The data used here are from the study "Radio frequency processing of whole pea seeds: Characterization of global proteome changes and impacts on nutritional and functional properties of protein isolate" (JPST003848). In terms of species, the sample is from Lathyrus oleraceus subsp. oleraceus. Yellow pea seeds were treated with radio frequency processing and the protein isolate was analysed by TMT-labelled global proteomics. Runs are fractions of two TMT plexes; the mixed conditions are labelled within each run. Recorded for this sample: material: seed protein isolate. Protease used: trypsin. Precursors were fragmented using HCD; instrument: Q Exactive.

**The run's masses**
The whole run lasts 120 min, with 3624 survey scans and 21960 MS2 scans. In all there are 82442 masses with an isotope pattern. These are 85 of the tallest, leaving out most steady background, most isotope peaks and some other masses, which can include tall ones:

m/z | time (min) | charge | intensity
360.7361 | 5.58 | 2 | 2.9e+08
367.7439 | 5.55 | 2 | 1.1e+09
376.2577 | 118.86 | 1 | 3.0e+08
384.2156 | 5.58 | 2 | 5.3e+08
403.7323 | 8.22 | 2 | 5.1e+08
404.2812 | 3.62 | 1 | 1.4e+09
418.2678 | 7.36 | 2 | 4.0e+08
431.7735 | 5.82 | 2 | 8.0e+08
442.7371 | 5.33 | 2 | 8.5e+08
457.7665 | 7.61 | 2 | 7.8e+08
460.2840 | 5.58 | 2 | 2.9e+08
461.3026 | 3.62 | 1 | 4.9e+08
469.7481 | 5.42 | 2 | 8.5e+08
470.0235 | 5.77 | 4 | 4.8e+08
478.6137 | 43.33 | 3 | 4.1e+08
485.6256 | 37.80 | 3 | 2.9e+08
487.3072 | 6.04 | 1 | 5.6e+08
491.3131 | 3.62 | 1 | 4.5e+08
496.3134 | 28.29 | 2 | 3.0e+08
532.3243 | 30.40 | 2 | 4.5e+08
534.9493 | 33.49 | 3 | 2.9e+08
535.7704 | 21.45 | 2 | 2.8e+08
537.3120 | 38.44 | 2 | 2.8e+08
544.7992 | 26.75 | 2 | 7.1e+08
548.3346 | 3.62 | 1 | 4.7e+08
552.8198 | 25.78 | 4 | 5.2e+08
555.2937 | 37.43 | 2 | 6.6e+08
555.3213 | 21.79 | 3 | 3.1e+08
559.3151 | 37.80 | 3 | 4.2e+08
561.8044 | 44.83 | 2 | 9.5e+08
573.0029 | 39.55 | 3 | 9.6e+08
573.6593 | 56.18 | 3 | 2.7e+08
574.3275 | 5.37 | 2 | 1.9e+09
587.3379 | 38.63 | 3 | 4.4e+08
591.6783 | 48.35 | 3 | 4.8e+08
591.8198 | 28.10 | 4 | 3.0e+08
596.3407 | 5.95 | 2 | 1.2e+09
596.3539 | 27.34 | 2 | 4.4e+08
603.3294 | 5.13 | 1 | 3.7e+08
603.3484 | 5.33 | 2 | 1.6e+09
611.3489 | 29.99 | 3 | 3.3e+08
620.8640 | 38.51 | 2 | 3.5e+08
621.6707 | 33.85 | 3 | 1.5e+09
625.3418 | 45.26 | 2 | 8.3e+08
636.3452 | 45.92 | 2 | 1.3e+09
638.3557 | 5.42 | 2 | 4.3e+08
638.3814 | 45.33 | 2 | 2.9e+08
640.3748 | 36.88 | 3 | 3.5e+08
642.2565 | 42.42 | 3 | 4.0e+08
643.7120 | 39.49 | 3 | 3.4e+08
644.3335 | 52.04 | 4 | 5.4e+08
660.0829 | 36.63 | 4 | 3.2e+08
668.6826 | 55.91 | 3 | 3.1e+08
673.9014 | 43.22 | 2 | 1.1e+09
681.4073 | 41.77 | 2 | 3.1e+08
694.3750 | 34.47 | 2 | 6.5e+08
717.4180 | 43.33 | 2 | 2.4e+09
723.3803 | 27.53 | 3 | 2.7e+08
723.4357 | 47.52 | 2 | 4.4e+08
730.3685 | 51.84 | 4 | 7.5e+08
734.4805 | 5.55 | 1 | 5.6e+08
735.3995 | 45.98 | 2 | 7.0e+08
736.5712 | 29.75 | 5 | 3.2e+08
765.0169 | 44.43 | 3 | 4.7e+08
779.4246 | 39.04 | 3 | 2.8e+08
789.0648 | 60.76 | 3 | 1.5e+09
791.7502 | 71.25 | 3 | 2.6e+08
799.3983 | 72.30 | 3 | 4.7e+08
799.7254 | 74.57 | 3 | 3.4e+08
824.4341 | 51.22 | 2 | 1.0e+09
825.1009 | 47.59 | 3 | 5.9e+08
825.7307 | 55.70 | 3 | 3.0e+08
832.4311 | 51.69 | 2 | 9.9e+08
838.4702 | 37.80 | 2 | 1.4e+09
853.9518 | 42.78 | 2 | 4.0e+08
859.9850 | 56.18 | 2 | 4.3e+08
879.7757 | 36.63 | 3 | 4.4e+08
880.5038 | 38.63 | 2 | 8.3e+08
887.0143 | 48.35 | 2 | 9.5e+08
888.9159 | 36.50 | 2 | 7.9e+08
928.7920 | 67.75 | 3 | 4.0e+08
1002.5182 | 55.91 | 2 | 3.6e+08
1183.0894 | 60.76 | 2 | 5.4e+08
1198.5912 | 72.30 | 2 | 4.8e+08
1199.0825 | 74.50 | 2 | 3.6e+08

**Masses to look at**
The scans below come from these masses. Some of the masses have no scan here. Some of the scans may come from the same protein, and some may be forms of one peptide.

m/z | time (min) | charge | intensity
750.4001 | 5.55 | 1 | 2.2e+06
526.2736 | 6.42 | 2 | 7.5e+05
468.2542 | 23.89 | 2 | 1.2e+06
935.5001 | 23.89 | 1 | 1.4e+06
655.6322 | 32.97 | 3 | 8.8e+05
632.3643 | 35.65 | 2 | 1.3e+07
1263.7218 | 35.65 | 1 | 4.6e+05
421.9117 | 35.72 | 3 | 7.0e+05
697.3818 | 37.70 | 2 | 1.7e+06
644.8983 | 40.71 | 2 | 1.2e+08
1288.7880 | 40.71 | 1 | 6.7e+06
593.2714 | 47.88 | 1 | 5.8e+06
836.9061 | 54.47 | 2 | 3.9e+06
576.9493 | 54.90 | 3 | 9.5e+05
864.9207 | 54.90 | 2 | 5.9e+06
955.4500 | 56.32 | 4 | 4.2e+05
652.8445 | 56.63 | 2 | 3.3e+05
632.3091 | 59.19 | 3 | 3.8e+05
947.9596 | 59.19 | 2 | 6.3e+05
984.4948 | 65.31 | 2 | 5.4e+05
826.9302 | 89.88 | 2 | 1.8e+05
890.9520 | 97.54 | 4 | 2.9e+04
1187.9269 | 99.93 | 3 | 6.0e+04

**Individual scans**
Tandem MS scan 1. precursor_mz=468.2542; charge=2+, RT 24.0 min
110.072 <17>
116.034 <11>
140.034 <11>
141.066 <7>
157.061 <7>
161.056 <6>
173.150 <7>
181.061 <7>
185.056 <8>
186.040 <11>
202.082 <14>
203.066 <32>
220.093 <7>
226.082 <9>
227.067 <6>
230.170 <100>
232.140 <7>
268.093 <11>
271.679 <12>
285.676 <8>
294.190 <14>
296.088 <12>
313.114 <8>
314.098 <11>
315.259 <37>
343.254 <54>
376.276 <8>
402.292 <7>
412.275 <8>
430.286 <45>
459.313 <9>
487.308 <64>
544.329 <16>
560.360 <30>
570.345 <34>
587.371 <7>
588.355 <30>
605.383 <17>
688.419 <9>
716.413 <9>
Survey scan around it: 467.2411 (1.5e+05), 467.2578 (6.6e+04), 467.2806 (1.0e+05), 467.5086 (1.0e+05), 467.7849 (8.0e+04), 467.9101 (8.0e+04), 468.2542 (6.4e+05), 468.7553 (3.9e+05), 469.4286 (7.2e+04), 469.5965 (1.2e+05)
Annotation:
220.093 y_2+ +NS
343.254 b_1+ +[+229.1629]-I
430.286 b_2+ +S
487.308 b_3+ +G
588.355 b_4+ +T
716.413 b_5+ +Q
202.082 y_2-H2O+
203.066 y_2-NH3+
412.275 b_2-H2O+
570.345 b_4-H2O+
315.259 a_1+
402.292 a_2+
459.313 a_3+
560.360 a_4+
688.419 a_5+
230.170 cleaved tag
Call: [+229.1629]-ISGTQNS (95%)
From: Stearoyl-CoA 9-desaturase (KIW84_064638, A0A9D5A9E1)

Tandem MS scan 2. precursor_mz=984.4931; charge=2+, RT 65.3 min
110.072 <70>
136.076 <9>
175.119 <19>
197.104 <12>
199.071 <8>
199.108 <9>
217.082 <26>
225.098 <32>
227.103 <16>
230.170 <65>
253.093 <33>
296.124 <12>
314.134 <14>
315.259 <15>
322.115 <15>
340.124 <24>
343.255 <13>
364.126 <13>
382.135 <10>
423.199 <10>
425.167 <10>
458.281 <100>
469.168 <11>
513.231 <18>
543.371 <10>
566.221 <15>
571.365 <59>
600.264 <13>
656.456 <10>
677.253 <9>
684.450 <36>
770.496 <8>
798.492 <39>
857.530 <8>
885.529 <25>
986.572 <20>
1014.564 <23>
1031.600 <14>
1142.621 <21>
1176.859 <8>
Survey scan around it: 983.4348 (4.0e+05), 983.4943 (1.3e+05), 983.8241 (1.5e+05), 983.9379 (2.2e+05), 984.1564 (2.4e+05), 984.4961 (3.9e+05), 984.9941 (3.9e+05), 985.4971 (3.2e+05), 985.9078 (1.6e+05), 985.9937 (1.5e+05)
Annotation:
513.231 y_4+
600.264 y_5+ +S
343.255 b_1+ +[+229.1629]-L
458.281 b_2+ +D
571.365 b_3+ +L
684.450 b_4+ +L
798.492 b_5+ +N
885.529 b_6+ +S
1014.564 b_7+ +E
1142.621 b_8+ +Q
315.259 a_1+
543.371 a_3+
656.456 a_4+
770.496 a_5+
857.530 a_6+
986.572 a_7+
197.104 int. SH-CO
199.071 int. SE-H2O
199.108 int. PE-CO
217.082 int. SE
225.098 int. SH
227.103 int. PE
253.093 int. HD
296.124 int. PES-H2O
314.134 int. PES
322.115 int. SHD-H2O
340.124 int. SHD
364.126 int. HDE-H2O
382.135 int. HDE
469.168 int. ESHD
566.221 int. PESHD
110.072 imm. H
230.170 cleaved tag
Call: [+229.1629]-LDLLNSEQPESHDEL (99%)
From: Glucosidase 2 subunit beta (KIW84_073428, A0A9D4VNM4)

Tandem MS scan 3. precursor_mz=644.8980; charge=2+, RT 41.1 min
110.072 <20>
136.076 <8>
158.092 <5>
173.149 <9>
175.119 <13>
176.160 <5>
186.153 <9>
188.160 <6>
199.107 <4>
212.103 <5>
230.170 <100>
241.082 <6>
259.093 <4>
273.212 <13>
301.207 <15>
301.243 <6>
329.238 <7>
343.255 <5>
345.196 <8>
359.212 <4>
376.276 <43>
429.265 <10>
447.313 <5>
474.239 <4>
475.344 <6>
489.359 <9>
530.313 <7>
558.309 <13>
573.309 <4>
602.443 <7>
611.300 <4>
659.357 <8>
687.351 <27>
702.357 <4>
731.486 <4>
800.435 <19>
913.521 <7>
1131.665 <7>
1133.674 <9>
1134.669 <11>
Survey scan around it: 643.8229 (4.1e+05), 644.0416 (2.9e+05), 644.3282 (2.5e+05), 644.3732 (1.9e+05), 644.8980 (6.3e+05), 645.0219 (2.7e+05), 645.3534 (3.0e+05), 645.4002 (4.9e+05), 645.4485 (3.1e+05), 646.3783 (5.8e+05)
Annotation:
376.276 y_1+ +K[+229.1629]
489.359 y_2+ +I
602.443 y_3+ +L
731.486 y_4+ +E
301.207 b_1+ +[+229.1629]-A
429.265 b_2+ +Q
558.309 b_3+ +E
687.351 b_4+ +E
800.435 b_5+ +L
913.521 b_6+ +I
273.212 a_1+
530.313 a_3+
659.357 a_4+
230.170 cleaved tag
Call: [+229.1629]-AQEELIK[+229.1629] (99%)
From: phosphoenolpyruvate carboxylase (KIW84_044165, A0A9D5ASN8)

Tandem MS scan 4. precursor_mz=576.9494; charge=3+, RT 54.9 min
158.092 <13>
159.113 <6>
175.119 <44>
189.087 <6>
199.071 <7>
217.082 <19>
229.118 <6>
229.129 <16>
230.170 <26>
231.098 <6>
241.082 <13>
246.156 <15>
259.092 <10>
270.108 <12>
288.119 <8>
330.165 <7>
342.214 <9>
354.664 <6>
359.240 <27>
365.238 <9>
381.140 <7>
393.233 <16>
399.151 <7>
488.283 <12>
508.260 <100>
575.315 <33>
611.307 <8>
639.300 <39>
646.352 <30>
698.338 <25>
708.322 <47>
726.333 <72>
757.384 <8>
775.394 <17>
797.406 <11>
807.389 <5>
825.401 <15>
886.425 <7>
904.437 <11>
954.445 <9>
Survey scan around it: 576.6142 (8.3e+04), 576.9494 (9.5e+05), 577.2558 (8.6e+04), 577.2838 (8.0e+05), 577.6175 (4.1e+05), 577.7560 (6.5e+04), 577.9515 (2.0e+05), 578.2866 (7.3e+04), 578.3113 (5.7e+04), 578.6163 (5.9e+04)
Annotation:
175.119 y_1+ +R
246.156 y_2+ +A
359.240 y_3+ +L
488.283 y_4+ +E
575.315 y_5+ +S
646.352 y_6+ +A
775.394 y_7+ +E
904.437 y_8+ +E
393.233 b_1+ +[+229.1629]-Y
508.260 b_2+ +D
639.300 b_3+ +M
726.333 b_4+ +S
825.401 b_5+ +V
954.445 b_6+ +E
158.092 y_1-NH3+
229.129 y_2-NH3+
342.214 y_3-NH3+
757.384 y_7-H2O+
886.425 y_8-H2O+
708.322 b_4-H2O+
807.389 b_5-H2O+
365.238 a_1+
611.307 a_3+
698.338 a_4+
797.406 a_5+
189.087 int. SE-CO
199.071 int. SE-H2O
217.082 int. SE
229.118 int. VE
231.098 int. EE-CO
241.082 int. EE-H2O
259.092 int. EE
270.108 int. EAS-H2O
288.119 int. EAS
330.165 int. SEL
230.170 cleaved tag
Call: [+229.1629]-YDMSVEEASELAR (99%)
From: Proteasome subunit beta (KIW84_054048, A0A9D5AE16)

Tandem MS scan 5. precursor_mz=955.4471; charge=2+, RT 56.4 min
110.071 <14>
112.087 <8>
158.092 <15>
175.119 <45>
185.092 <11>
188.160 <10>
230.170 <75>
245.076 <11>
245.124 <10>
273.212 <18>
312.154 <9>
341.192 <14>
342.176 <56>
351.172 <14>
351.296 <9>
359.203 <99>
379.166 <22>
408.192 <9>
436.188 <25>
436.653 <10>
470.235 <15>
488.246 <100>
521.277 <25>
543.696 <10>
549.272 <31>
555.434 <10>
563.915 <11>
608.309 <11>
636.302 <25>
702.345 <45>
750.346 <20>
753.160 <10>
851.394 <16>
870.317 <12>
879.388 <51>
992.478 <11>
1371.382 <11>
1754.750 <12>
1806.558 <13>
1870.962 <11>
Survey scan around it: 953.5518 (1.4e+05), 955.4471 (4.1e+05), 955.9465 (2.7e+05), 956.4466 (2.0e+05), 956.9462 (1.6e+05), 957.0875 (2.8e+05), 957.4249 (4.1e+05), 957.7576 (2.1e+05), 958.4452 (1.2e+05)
Annotation:
175.119 y_1+ +R
359.203 y_3+ +PS
488.246 y_4+ +E
702.345 y_6+ +VD
379.166 b_1+ +[+229.1629]-C[+45.9877]
436.188 b_2+ +G
549.272 b_3+ +L
636.302 b_4+ +S
750.346 b_5+ +N
879.388 b_6+ +E
992.478 b_7+ +I
158.092 y_1-NH3+
245.124 y_2-NH3+
341.192 y_3-H2O+
342.176 y_3-NH3+
470.235 y_4-H2O+
351.172 a_1+
408.192 a_2+
521.277 a_3+
608.309 a_4+
851.394 a_6+
185.092 int. PS
245.076 int. DE
112.087 imm. R-NH3
230.170 cleaved tag
Call: [+229.1629]-C[+45.9877]GLSNEITDVDEPSR (90%)
From: Glucosidase 2 subunit beta (KIW84_073428, A0A9D4VNM4)

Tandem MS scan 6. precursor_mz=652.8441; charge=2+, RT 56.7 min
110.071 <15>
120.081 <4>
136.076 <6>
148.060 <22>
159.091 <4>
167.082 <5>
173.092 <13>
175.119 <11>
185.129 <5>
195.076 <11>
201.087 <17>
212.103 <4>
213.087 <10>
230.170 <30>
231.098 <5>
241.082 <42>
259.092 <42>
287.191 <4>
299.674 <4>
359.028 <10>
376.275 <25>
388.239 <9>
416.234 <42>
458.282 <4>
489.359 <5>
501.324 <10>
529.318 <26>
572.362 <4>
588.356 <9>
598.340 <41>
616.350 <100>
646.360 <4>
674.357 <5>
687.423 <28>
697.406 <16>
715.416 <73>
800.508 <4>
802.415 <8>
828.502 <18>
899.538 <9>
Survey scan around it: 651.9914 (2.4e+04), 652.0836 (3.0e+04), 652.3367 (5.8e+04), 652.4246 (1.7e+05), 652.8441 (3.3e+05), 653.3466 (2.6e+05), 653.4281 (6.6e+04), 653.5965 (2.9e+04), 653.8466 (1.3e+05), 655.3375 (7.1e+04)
Annotation:
148.060 y_1+ +E
287.191 b_1+ +[+229.1629]-G
416.234 b_2+ +E
529.318 b_3+ +I
616.350 b_4+ +S
715.416 b_5+ +V
828.502 b_6+ +I
899.538 b_7+ +A
259.092 y_2-H2O+
598.340 b_4-H2O+
697.406 b_5-H2O+
388.239 a_2+
501.324 a_3+
588.356 a_4+
687.423 a_5+
800.508 a_6+
173.092 int. AE-CO
185.129 int. IA
201.087 int. AE
230.170 cleaved tag
Call: [+229.1629]-GEISVIAEEE (98%)
From: Cytochrome c oxidase subunit 5C (KIW84_064411, A0A9D4WEA6)

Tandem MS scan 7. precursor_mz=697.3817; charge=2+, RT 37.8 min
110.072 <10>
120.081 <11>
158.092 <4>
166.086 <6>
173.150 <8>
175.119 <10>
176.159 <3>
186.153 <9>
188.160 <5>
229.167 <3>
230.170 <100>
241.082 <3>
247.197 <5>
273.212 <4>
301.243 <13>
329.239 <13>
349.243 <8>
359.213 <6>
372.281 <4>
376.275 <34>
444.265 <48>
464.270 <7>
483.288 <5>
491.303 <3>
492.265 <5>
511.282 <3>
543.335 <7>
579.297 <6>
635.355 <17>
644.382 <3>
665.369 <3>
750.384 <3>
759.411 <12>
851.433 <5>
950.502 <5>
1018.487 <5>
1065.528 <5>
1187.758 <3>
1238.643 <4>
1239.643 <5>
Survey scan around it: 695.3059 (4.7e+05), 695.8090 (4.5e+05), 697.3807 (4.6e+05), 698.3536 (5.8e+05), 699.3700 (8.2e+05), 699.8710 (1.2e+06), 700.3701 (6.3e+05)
Annotation:
376.275 y_1+ +K[+229.1629]
491.303 y_2+ +D
635.355 y_4+ +GS
750.384 y_5+ +D
851.433 y_6+ +T
950.502 y_7+ +V
1065.528 y_8+ +D
329.239 b_1+ +[+229.1629]-V
444.265 b_2+ +D
543.335 b_3+ +V
644.382 b_4+ +T
759.411 b_5+ +D
1018.487 b_8+ +GSD
301.243 a_1+
230.170 cleaved tag
Call: [+229.1629]-VDVTDGSDK[+229.1629] (99%)
From: NAD(P)-binding domain-containing protein (KIW84_041239, A0A9D4X7J3)

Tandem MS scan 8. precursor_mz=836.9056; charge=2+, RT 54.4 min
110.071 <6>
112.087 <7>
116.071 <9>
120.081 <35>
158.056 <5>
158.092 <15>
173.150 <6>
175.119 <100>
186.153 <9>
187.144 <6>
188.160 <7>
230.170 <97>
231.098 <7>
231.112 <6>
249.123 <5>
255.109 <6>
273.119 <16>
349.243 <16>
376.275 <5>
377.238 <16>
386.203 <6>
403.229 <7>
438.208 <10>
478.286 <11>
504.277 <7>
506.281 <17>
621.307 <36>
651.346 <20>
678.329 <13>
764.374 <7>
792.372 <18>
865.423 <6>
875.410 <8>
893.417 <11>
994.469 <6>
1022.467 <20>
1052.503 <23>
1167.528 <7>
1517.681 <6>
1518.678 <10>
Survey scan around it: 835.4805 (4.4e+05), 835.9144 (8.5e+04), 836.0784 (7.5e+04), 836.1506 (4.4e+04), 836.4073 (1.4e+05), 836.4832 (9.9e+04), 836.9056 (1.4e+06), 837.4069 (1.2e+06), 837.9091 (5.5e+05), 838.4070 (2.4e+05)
Annotation:
175.119 y_1+ +R
403.229 y_3+ +LD
504.277 y_4+ +T
651.346 y_5+ +F
1052.503 y_9+
1167.528 y_10+ +D
377.238 b_1+ +[+229.1629]-F
506.281 b_2+ +E
621.307 b_3+ +D
678.329 b_4+ +G
792.372 b_5+ +N
893.417 b_6+ +T
1022.467 b_7+ +E
158.092 y_1-NH3+
273.119 y_2-NH3+
386.203 y_3-NH3+
875.410 b_6-H2O+
349.243 a_1+
478.286 a_2+
764.374 a_5+
865.423 a_6+
994.469 a_7+
231.098 int. TE
231.112 int. FT-H2O
249.123 int. FT
112.087 imm. R-NH3
120.081 imm. F
230.170 cleaved tag
Call: [+229.1629]-FEDGNTEFTLDR (99%)
From: Phytocyanin domain-containing protein (KIW84_044265, A0A9D4XKN2)

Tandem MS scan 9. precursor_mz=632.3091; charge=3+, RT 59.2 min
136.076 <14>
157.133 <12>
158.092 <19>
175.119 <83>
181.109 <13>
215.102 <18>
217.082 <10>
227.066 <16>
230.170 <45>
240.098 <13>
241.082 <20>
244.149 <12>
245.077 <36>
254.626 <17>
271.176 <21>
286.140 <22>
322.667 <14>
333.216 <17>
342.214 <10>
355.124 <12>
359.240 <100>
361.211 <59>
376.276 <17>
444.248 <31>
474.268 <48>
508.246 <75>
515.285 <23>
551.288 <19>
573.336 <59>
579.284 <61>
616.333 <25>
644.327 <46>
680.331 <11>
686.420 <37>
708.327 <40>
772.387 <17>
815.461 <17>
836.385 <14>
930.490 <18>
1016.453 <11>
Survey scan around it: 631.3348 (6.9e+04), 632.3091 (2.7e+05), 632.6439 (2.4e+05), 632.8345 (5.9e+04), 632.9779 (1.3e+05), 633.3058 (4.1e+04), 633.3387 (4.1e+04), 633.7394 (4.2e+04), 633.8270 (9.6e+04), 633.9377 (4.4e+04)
Annotation:
175.119 y_1+ +R
359.240 y_3+ +AL
474.268 y_4+ +D
573.336 y_5+ +V
686.420 y_6+ +I
815.461 y_7+ +E
930.490 y_8+ +D
361.211 b_1+ +[+229.1629]-M
508.246 b_2+ +M[+15.9949]
579.284 b_3+ +A
708.327 b_4+ +E
836.385 b_5+ +Q
158.092 y_1-NH3+
271.176 y_2-NH3+
342.214 y_3-NH3+
444.248 b_2-CH4SO+
515.285 b_3-CH4SO+
644.327 b_4-CH4SO+
772.387 b_5-CH4SO+
1016.453 b_7-CH4SO+
333.216 a_1+
551.288 a_3+
680.331 a_4+
215.102 int. VD
217.082 int. ED-CO
227.066 int. ED-H2O
245.077 int. ED
286.140 int. VDA
230.170 cleaved tag
Call: [+229.1629]-MM[+15.9949]AEQEDEIVDALR (98%)
From: Aldehyde dehydrogenase (KIW84_052623, A0A9D5AFH7)

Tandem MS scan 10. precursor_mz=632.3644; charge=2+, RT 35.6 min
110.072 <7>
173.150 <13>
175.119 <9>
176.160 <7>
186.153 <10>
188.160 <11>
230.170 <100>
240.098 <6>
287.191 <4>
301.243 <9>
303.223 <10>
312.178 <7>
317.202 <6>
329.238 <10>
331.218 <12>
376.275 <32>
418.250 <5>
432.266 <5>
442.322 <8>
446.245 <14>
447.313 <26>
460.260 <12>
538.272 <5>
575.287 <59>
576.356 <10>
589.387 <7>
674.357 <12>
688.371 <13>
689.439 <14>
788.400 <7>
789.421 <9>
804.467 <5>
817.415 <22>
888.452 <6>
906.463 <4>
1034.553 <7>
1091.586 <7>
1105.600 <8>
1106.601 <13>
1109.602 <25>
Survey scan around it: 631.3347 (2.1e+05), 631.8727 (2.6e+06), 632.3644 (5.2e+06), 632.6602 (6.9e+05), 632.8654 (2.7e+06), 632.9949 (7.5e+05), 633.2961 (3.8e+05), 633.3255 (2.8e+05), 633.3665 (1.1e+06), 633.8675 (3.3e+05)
Annotation:
376.275 y_1+ +K[+229.1629]
447.313 y_2+ +A
576.356 y_3+ +E
804.467 y_5+ +VE
331.218 b_1+ +[+229.1629]-T
460.260 b_2+ +E
688.371 b_4+ +VE
817.415 b_5+ +E
888.452 b_6+ +A
303.223 a_1+
432.266 a_2+
789.421 a_5+
230.170 cleaved tag
Call: [+229.1629]-TEVEEAK[+229.1629] (98%)
From: Cytochrome P450 (Q6YA92)

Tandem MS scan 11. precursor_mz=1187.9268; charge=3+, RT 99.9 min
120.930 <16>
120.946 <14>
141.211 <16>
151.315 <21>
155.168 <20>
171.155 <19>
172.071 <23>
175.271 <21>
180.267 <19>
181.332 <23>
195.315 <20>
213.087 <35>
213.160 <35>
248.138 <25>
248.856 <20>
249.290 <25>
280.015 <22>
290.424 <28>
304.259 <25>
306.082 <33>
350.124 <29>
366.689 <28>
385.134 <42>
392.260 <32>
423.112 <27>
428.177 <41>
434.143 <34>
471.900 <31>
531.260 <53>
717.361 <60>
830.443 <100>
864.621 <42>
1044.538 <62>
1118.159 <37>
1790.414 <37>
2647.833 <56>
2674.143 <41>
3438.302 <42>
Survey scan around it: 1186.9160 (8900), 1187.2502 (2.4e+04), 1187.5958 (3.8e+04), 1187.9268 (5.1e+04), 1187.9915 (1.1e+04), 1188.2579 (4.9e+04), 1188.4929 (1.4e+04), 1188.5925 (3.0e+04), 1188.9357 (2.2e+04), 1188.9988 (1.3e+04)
Annotation:
531.260 b_3+ +[+229.1629]-EGD
717.361 b_5+ +SV
830.443 b_6+ +I
1044.538 b_8+ +VD
Call: [+229.1629]-EGDSVIVDADSDGNVIVLN[+0.9840]GSTGAPDSLSDVLTV at M+1 (50%); or [+229.1629]-EGDSVIVDADSDGN[+0.9840]VIVLNGSTGAPDSLSDVLTV at M+1 (5%); or none of these (45%)
From: Uncharacterized protein (KIW84_071019, A0A9D4VH92), if the peptide is right

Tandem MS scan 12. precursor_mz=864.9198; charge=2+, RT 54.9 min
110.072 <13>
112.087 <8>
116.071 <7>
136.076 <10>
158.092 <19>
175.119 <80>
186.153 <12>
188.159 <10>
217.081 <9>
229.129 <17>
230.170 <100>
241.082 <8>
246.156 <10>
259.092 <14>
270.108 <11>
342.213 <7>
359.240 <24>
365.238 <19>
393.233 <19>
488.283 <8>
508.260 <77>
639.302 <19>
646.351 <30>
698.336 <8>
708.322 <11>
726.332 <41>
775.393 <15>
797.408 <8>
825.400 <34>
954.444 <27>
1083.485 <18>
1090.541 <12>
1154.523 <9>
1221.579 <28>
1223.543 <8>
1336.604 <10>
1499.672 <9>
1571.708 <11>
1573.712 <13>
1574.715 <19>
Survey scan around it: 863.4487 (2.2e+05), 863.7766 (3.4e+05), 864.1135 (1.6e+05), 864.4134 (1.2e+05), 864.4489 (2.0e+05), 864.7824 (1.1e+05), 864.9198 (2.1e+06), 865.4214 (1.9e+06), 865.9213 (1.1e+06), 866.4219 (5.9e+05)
The same neutral mass as scan 4, at another charge and at about the same time. Recurring here: scan 4's b_5+, b_6+, y_1+, y_2+, y_3+, y_4+, y_6+ and y_7+.
Annotation:
175.119 y_1+ +R
246.156 y_2+ +A
359.240 y_3+ +L
488.283 y_4+ +E
646.351 y_6+ +AS
775.393 y_7+ +E
1090.541 y_10+ +SVE
1221.579 y_11+ +M
1336.604 y_12+ +D
393.233 b_1+ +[+229.1629]-Y
508.260 b_2+ +D
639.302 b_3+ +M
726.332 b_4+ +S
825.400 b_5+ +V
954.444 b_6+ +E
1083.485 b_7+ +E
1154.523 b_8+ +A
158.092 y_1-NH3+
229.129 y_2-NH3+
342.213 y_3-NH3+
708.322 b_4-H2O+
1223.543 b_9-H2O+
365.238 a_1+
698.336 a_4+
797.408 a_5+
217.081 int. SE
241.082 int. EE-H2O
259.092 int. EE
112.087 imm. R-NH3
136.076 imm. Y
230.170 cleaved tag
Call: [+229.1629]-YDMSVEEASELAR (99%)
From: Proteasome subunit beta (KIW84_054048, A0A9D5AE16)

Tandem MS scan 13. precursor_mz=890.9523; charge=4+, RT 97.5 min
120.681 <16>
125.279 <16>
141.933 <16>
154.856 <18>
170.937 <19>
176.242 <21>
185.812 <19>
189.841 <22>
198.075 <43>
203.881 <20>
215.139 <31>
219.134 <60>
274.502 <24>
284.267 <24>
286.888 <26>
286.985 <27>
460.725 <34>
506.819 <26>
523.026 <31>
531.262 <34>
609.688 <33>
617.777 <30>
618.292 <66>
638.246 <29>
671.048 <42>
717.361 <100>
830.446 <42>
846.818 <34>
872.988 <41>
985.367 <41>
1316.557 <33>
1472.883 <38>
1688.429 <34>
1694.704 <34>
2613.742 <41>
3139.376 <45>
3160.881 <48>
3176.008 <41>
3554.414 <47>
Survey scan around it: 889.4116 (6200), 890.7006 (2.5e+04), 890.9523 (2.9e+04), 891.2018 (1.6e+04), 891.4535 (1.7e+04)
Annotation:
219.134 y_2+ +TV
531.262 b_3+ +[+229.1629]-EGD
618.292 b_4+ +S
717.361 b_5+ +V
830.446 b_6+ +I
Call: [+229.1629]-EGDSVIVDADSDGNVIVLNGSTGAPDSLSDVLTV at M+1 (55%); or [+229.1629]-EGDSVIVDADSDGNVIVLN[+0.9840]GSTGAPDSLSDVLTV (5%); or none of these (40%)
From: Uncharacterized protein (KIW84_071019, A0A9D4VH92), if the peptide is right

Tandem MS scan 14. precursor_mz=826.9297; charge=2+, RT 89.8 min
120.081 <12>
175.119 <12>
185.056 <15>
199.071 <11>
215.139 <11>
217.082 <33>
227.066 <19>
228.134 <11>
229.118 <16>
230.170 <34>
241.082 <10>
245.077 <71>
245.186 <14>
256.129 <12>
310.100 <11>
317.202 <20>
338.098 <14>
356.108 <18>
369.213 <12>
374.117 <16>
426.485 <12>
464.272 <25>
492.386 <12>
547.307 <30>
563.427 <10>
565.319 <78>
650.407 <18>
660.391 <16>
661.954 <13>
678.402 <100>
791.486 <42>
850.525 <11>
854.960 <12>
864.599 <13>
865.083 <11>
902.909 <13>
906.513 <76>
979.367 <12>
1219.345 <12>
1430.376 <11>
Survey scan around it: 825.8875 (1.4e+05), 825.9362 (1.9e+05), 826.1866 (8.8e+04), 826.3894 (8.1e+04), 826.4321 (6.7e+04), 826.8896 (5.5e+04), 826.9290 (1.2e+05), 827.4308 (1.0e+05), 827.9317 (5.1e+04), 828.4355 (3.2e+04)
Annotation:
245.186 y_2+ +LI
317.202 b_1+ +[+229.1629]-S
464.272 b_2+ +F
565.319 b_3+ +T
678.402 b_4+ +L
791.486 b_5+ +L
906.513 b_6+ +D
547.307 b_3-H2O+
660.391 b_4-H2O+
650.407 a_4+
215.139 int. TL
217.082 int. DE-CO
227.066 int. DE-H2O
229.118 int. LD
245.077 int. DE
356.108 int. DEE-H2O
374.117 int. DEE
120.081 imm. F
230.170 cleaved tag
Call: [+229.1629]-SFTLLDEEDELI (99%)
From: V-type proton ATPase subunit a (KIW84_074228, A0A9D4VTH7)

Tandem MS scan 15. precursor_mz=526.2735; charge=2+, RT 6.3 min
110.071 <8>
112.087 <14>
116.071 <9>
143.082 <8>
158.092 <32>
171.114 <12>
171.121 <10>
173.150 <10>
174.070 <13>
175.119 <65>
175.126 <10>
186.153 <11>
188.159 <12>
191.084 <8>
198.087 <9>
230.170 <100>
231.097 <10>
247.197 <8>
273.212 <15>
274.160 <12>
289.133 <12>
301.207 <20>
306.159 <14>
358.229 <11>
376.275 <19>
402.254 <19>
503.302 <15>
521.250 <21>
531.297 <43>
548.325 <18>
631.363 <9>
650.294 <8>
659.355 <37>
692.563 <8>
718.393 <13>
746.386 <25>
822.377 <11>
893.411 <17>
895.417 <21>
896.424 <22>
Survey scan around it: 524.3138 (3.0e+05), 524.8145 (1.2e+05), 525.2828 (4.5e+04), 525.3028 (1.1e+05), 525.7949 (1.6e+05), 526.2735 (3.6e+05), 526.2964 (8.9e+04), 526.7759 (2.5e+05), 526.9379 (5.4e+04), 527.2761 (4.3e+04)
Annotation:
175.119 y_1+ +R
306.159 y_2+ +M
521.250 y_4+ +QS
650.294 y_5+ +E
301.207 b_1+ +[+229.1629]-A
402.254 b_2+ +T
531.297 b_3+ +E
659.355 b_4+ +Q
746.386 b_5+ +S
158.092 y_1-NH3+
289.133 y_2-NH3+
273.212 a_1+
503.302 a_3+
631.363 a_4+
718.393 a_5+
231.097 int. TE
112.087 imm. R-NH3
230.170 cleaved tag
Call: [+229.1629]-ATEQSMR (99%)
From: RRM domain-containing protein (KIW84_074274, A0A9D5A092)

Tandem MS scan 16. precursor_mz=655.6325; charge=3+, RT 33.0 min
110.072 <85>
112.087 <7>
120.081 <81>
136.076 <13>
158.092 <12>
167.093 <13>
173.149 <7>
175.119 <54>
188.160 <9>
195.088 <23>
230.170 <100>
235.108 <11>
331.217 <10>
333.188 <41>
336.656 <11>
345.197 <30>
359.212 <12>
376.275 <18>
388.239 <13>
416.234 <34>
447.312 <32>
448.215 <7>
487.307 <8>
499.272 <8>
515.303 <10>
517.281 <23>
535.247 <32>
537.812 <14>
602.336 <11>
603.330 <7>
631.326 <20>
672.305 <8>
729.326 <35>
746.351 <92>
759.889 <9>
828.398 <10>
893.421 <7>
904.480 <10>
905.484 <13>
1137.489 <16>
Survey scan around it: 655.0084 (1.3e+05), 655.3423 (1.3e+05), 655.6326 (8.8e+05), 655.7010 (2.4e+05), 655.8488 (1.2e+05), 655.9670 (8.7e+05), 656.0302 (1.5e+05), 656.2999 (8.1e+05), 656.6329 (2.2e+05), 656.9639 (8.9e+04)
Annotation:
175.119 y_1+ +R
333.188 y_3+ +SA
448.215 y_4+ +D
535.247 y_5+ +S
672.305 y_6+ +H
336.656 y_6++
729.326 y_7+ +G
828.398 y_8+ +V
345.197 b_1+ +[+229.1629]-D
416.234 b_2+ +A
517.281 b_3+ +T
631.326 b_4+ +N
746.351 b_5+ +D
893.421 b_6+ +F
1137.489 b_8+ +ED
158.092 y_1-NH3+
499.272 b_3-H2O+
388.239 a_2+
603.330 a_4+
167.093 int. GH-CO
195.088 int. GH
110.072 imm. H
112.087 imm. R-NH3
120.081 imm. F
230.170 cleaved tag
Call: [+229.1629]-DATNDFEDVGHSDSAR (99%)
From: Cytochrome b5 isoform E (KIW84_052304, A0A9D4WMB3)

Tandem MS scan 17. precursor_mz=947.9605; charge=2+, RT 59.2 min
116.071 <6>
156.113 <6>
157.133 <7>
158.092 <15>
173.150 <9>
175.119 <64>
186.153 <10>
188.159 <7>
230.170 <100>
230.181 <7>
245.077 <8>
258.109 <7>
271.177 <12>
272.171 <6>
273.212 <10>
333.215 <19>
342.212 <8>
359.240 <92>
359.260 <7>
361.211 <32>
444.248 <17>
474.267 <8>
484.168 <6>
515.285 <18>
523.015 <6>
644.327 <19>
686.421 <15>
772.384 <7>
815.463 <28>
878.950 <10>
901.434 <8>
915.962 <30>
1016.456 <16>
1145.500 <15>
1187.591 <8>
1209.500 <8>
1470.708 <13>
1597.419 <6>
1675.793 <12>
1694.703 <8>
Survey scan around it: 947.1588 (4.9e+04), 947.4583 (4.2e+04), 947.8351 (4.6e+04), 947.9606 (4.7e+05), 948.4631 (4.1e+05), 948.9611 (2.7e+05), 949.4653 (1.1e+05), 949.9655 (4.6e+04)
Same neutral mass as scan 9, at another charge and at about the same time. Recurring here: scan 9's b_1+, y_1+, y_3+, y_4+, y_6+ and y_7+.
Annotation:
175.119 y_1+ +R
359.240 y_3+ +AL
474.267 y_4+ +D
686.421 y_6+ +IV
815.463 y_7+ +E
1187.591 y_10+ +QED
361.211 b_1+ +[+229.1629]-M
1209.500 b_8+
158.092 y_1-NH3+
271.177 y_2-NH3+
342.212 y_3-NH3+
1470.708 y_13-CH4SO+
444.248 b_2-CH4SO+
515.285 b_3-CH4SO+
644.327 b_4-CH4SO+
772.384 b_5-CH4SO+
901.434 b_6-CH4SO+
1016.456 b_7-CH4SO+
1145.500 b_8-CH4SO+
333.215 a_1+
915.962 parent-CH4SO++
245.077 int. ED
258.109 int. EQ
230.170 cleaved tag
Call: [+229.1629]-MM[+15.9949]AEQEDEIVDALR (95%)
From: Aldehyde dehydrogenase (KIW84_052623, A0A9D5AFH7)

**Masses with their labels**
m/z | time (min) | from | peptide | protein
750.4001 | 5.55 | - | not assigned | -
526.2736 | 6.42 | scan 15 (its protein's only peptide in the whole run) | [+229.1629]-ATEQSMR | RRM domain-containing protein (A0A9D5A092) (rests on one peptide)
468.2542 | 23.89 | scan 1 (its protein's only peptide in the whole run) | [+229.1629]-ISGTQNS | Stearoyl-CoA 9-desaturase (A0A9D5A9E1) (rests on one peptide)
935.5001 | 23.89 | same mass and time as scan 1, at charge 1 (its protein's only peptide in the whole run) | [+229.1629]-ISGTQNS | Stearoyl-CoA 9-desaturase (A0A9D5A9E1) (rests on one peptide)
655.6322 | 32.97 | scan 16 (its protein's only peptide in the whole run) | [+229.1629]-DATNDFEDVGHSDSAR | Cytochrome b5 isoform E (A0A9D4WMB3) (rests on one peptide)
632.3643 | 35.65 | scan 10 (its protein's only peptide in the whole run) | [+229.1629]-TEVEEAK[+229.1629] | Cytochrome P450 (Q6YA92) (rests on one peptide)
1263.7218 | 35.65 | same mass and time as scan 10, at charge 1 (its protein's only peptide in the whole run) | [+229.1629]-TEVEEAK[+229.1629] | Cytochrome P450 (Q6YA92) (rests on one peptide)
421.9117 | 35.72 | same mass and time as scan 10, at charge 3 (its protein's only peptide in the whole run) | [+229.1629]-TEVEEAK[+229.1629] | Cytochrome P450 (Q6YA92) (rests on one peptide)
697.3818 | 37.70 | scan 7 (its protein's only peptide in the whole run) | [+229.1629]-VDVTDGSDK[+229.1629] | NAD(P)-binding domain-containing protein (A0A9D4X7J3) (rests on one peptide)
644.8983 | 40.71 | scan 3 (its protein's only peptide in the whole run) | [+229.1629]-AQEELIK[+229.1629] | phosphoenolpyruvate carboxylase (A0A9D5ASN8) (rests on one peptide)
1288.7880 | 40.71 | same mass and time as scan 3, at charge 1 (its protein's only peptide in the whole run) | [+229.1629]-AQEELIK[+229.1629] | phosphoenolpyruvate carboxylase (A0A9D5ASN8) (rests on one peptide)
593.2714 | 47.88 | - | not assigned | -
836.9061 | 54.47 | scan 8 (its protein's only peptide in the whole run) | [+229.1629]-FEDGNTEFTLDR | Phytocyanin domain-containing protein (A0A9D4XKN2) (rests on one peptide)
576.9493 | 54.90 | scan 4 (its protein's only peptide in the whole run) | [+229.1629]-YDMSVEEASELAR | Proteasome subunit beta (A0A9D5AE16) (rests on one peptide)
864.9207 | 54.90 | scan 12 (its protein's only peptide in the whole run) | [+229.1629]-YDMSVEEASELAR | Proteasome subunit beta (A0A9D5AE16) (rests on one peptide)
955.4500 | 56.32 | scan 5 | [+229.1629]-C[+45.9877]GLSNEITDVDEPSR | Glucosidase 2 subunit beta (A0A9D4VNM4)
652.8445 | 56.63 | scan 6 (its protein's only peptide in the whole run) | [+229.1629]-GEISVIAEEE | Cytochrome c oxidase subunit 5C (A0A9D4WEA6) (rests on one peptide)
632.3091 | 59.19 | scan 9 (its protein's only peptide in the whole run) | [+229.1629]-MM[+15.9949]AEQEDEIVDALR | Aldehyde dehydrogenase (A0A9D5AFH7) (rests on one peptide)
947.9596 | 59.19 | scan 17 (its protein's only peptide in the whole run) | [+229.1629]-MM[+15.9949]AEQEDEIVDALR | Aldehyde dehydrogenase (A0A9D5AFH7) (rests on one peptide)
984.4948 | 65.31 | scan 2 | [+229.1629]-LDLLNSEQPESHDEL | Glucosidase 2 subunit beta (A0A9D4VNM4)
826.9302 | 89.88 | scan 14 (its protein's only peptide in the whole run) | [+229.1629]-SFTLLDEEDELI | V-type proton ATPase subunit a (A0A9D4VTH7) (rests on one peptide)
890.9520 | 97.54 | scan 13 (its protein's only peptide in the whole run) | [+229.1629]-EGDSVIVDADSDGNVIVLNGSTGAPDSLSDVLTV at M+1 (uncertain) | Uncharacterized protein (A0A9D4VH92), if the peptide is right (rests on one peptide)
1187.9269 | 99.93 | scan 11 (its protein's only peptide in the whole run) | [+229.1629]-EGDSVIVDADSDGNVIVLN[+0.9840]GSTGAPDSLSDVLTV at M+1 (only a guess) | Uncharacterized protein (A0A9D4VH92), if the peptide is right (rests on one peptide)

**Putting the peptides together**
- Scans 2 and 5: 2 peptides of Glucosidase 2 subunit beta (KIW84_073428, A0A9D4VNM4). These scans cover residues 577-591 and 616-630 of its 638 residues.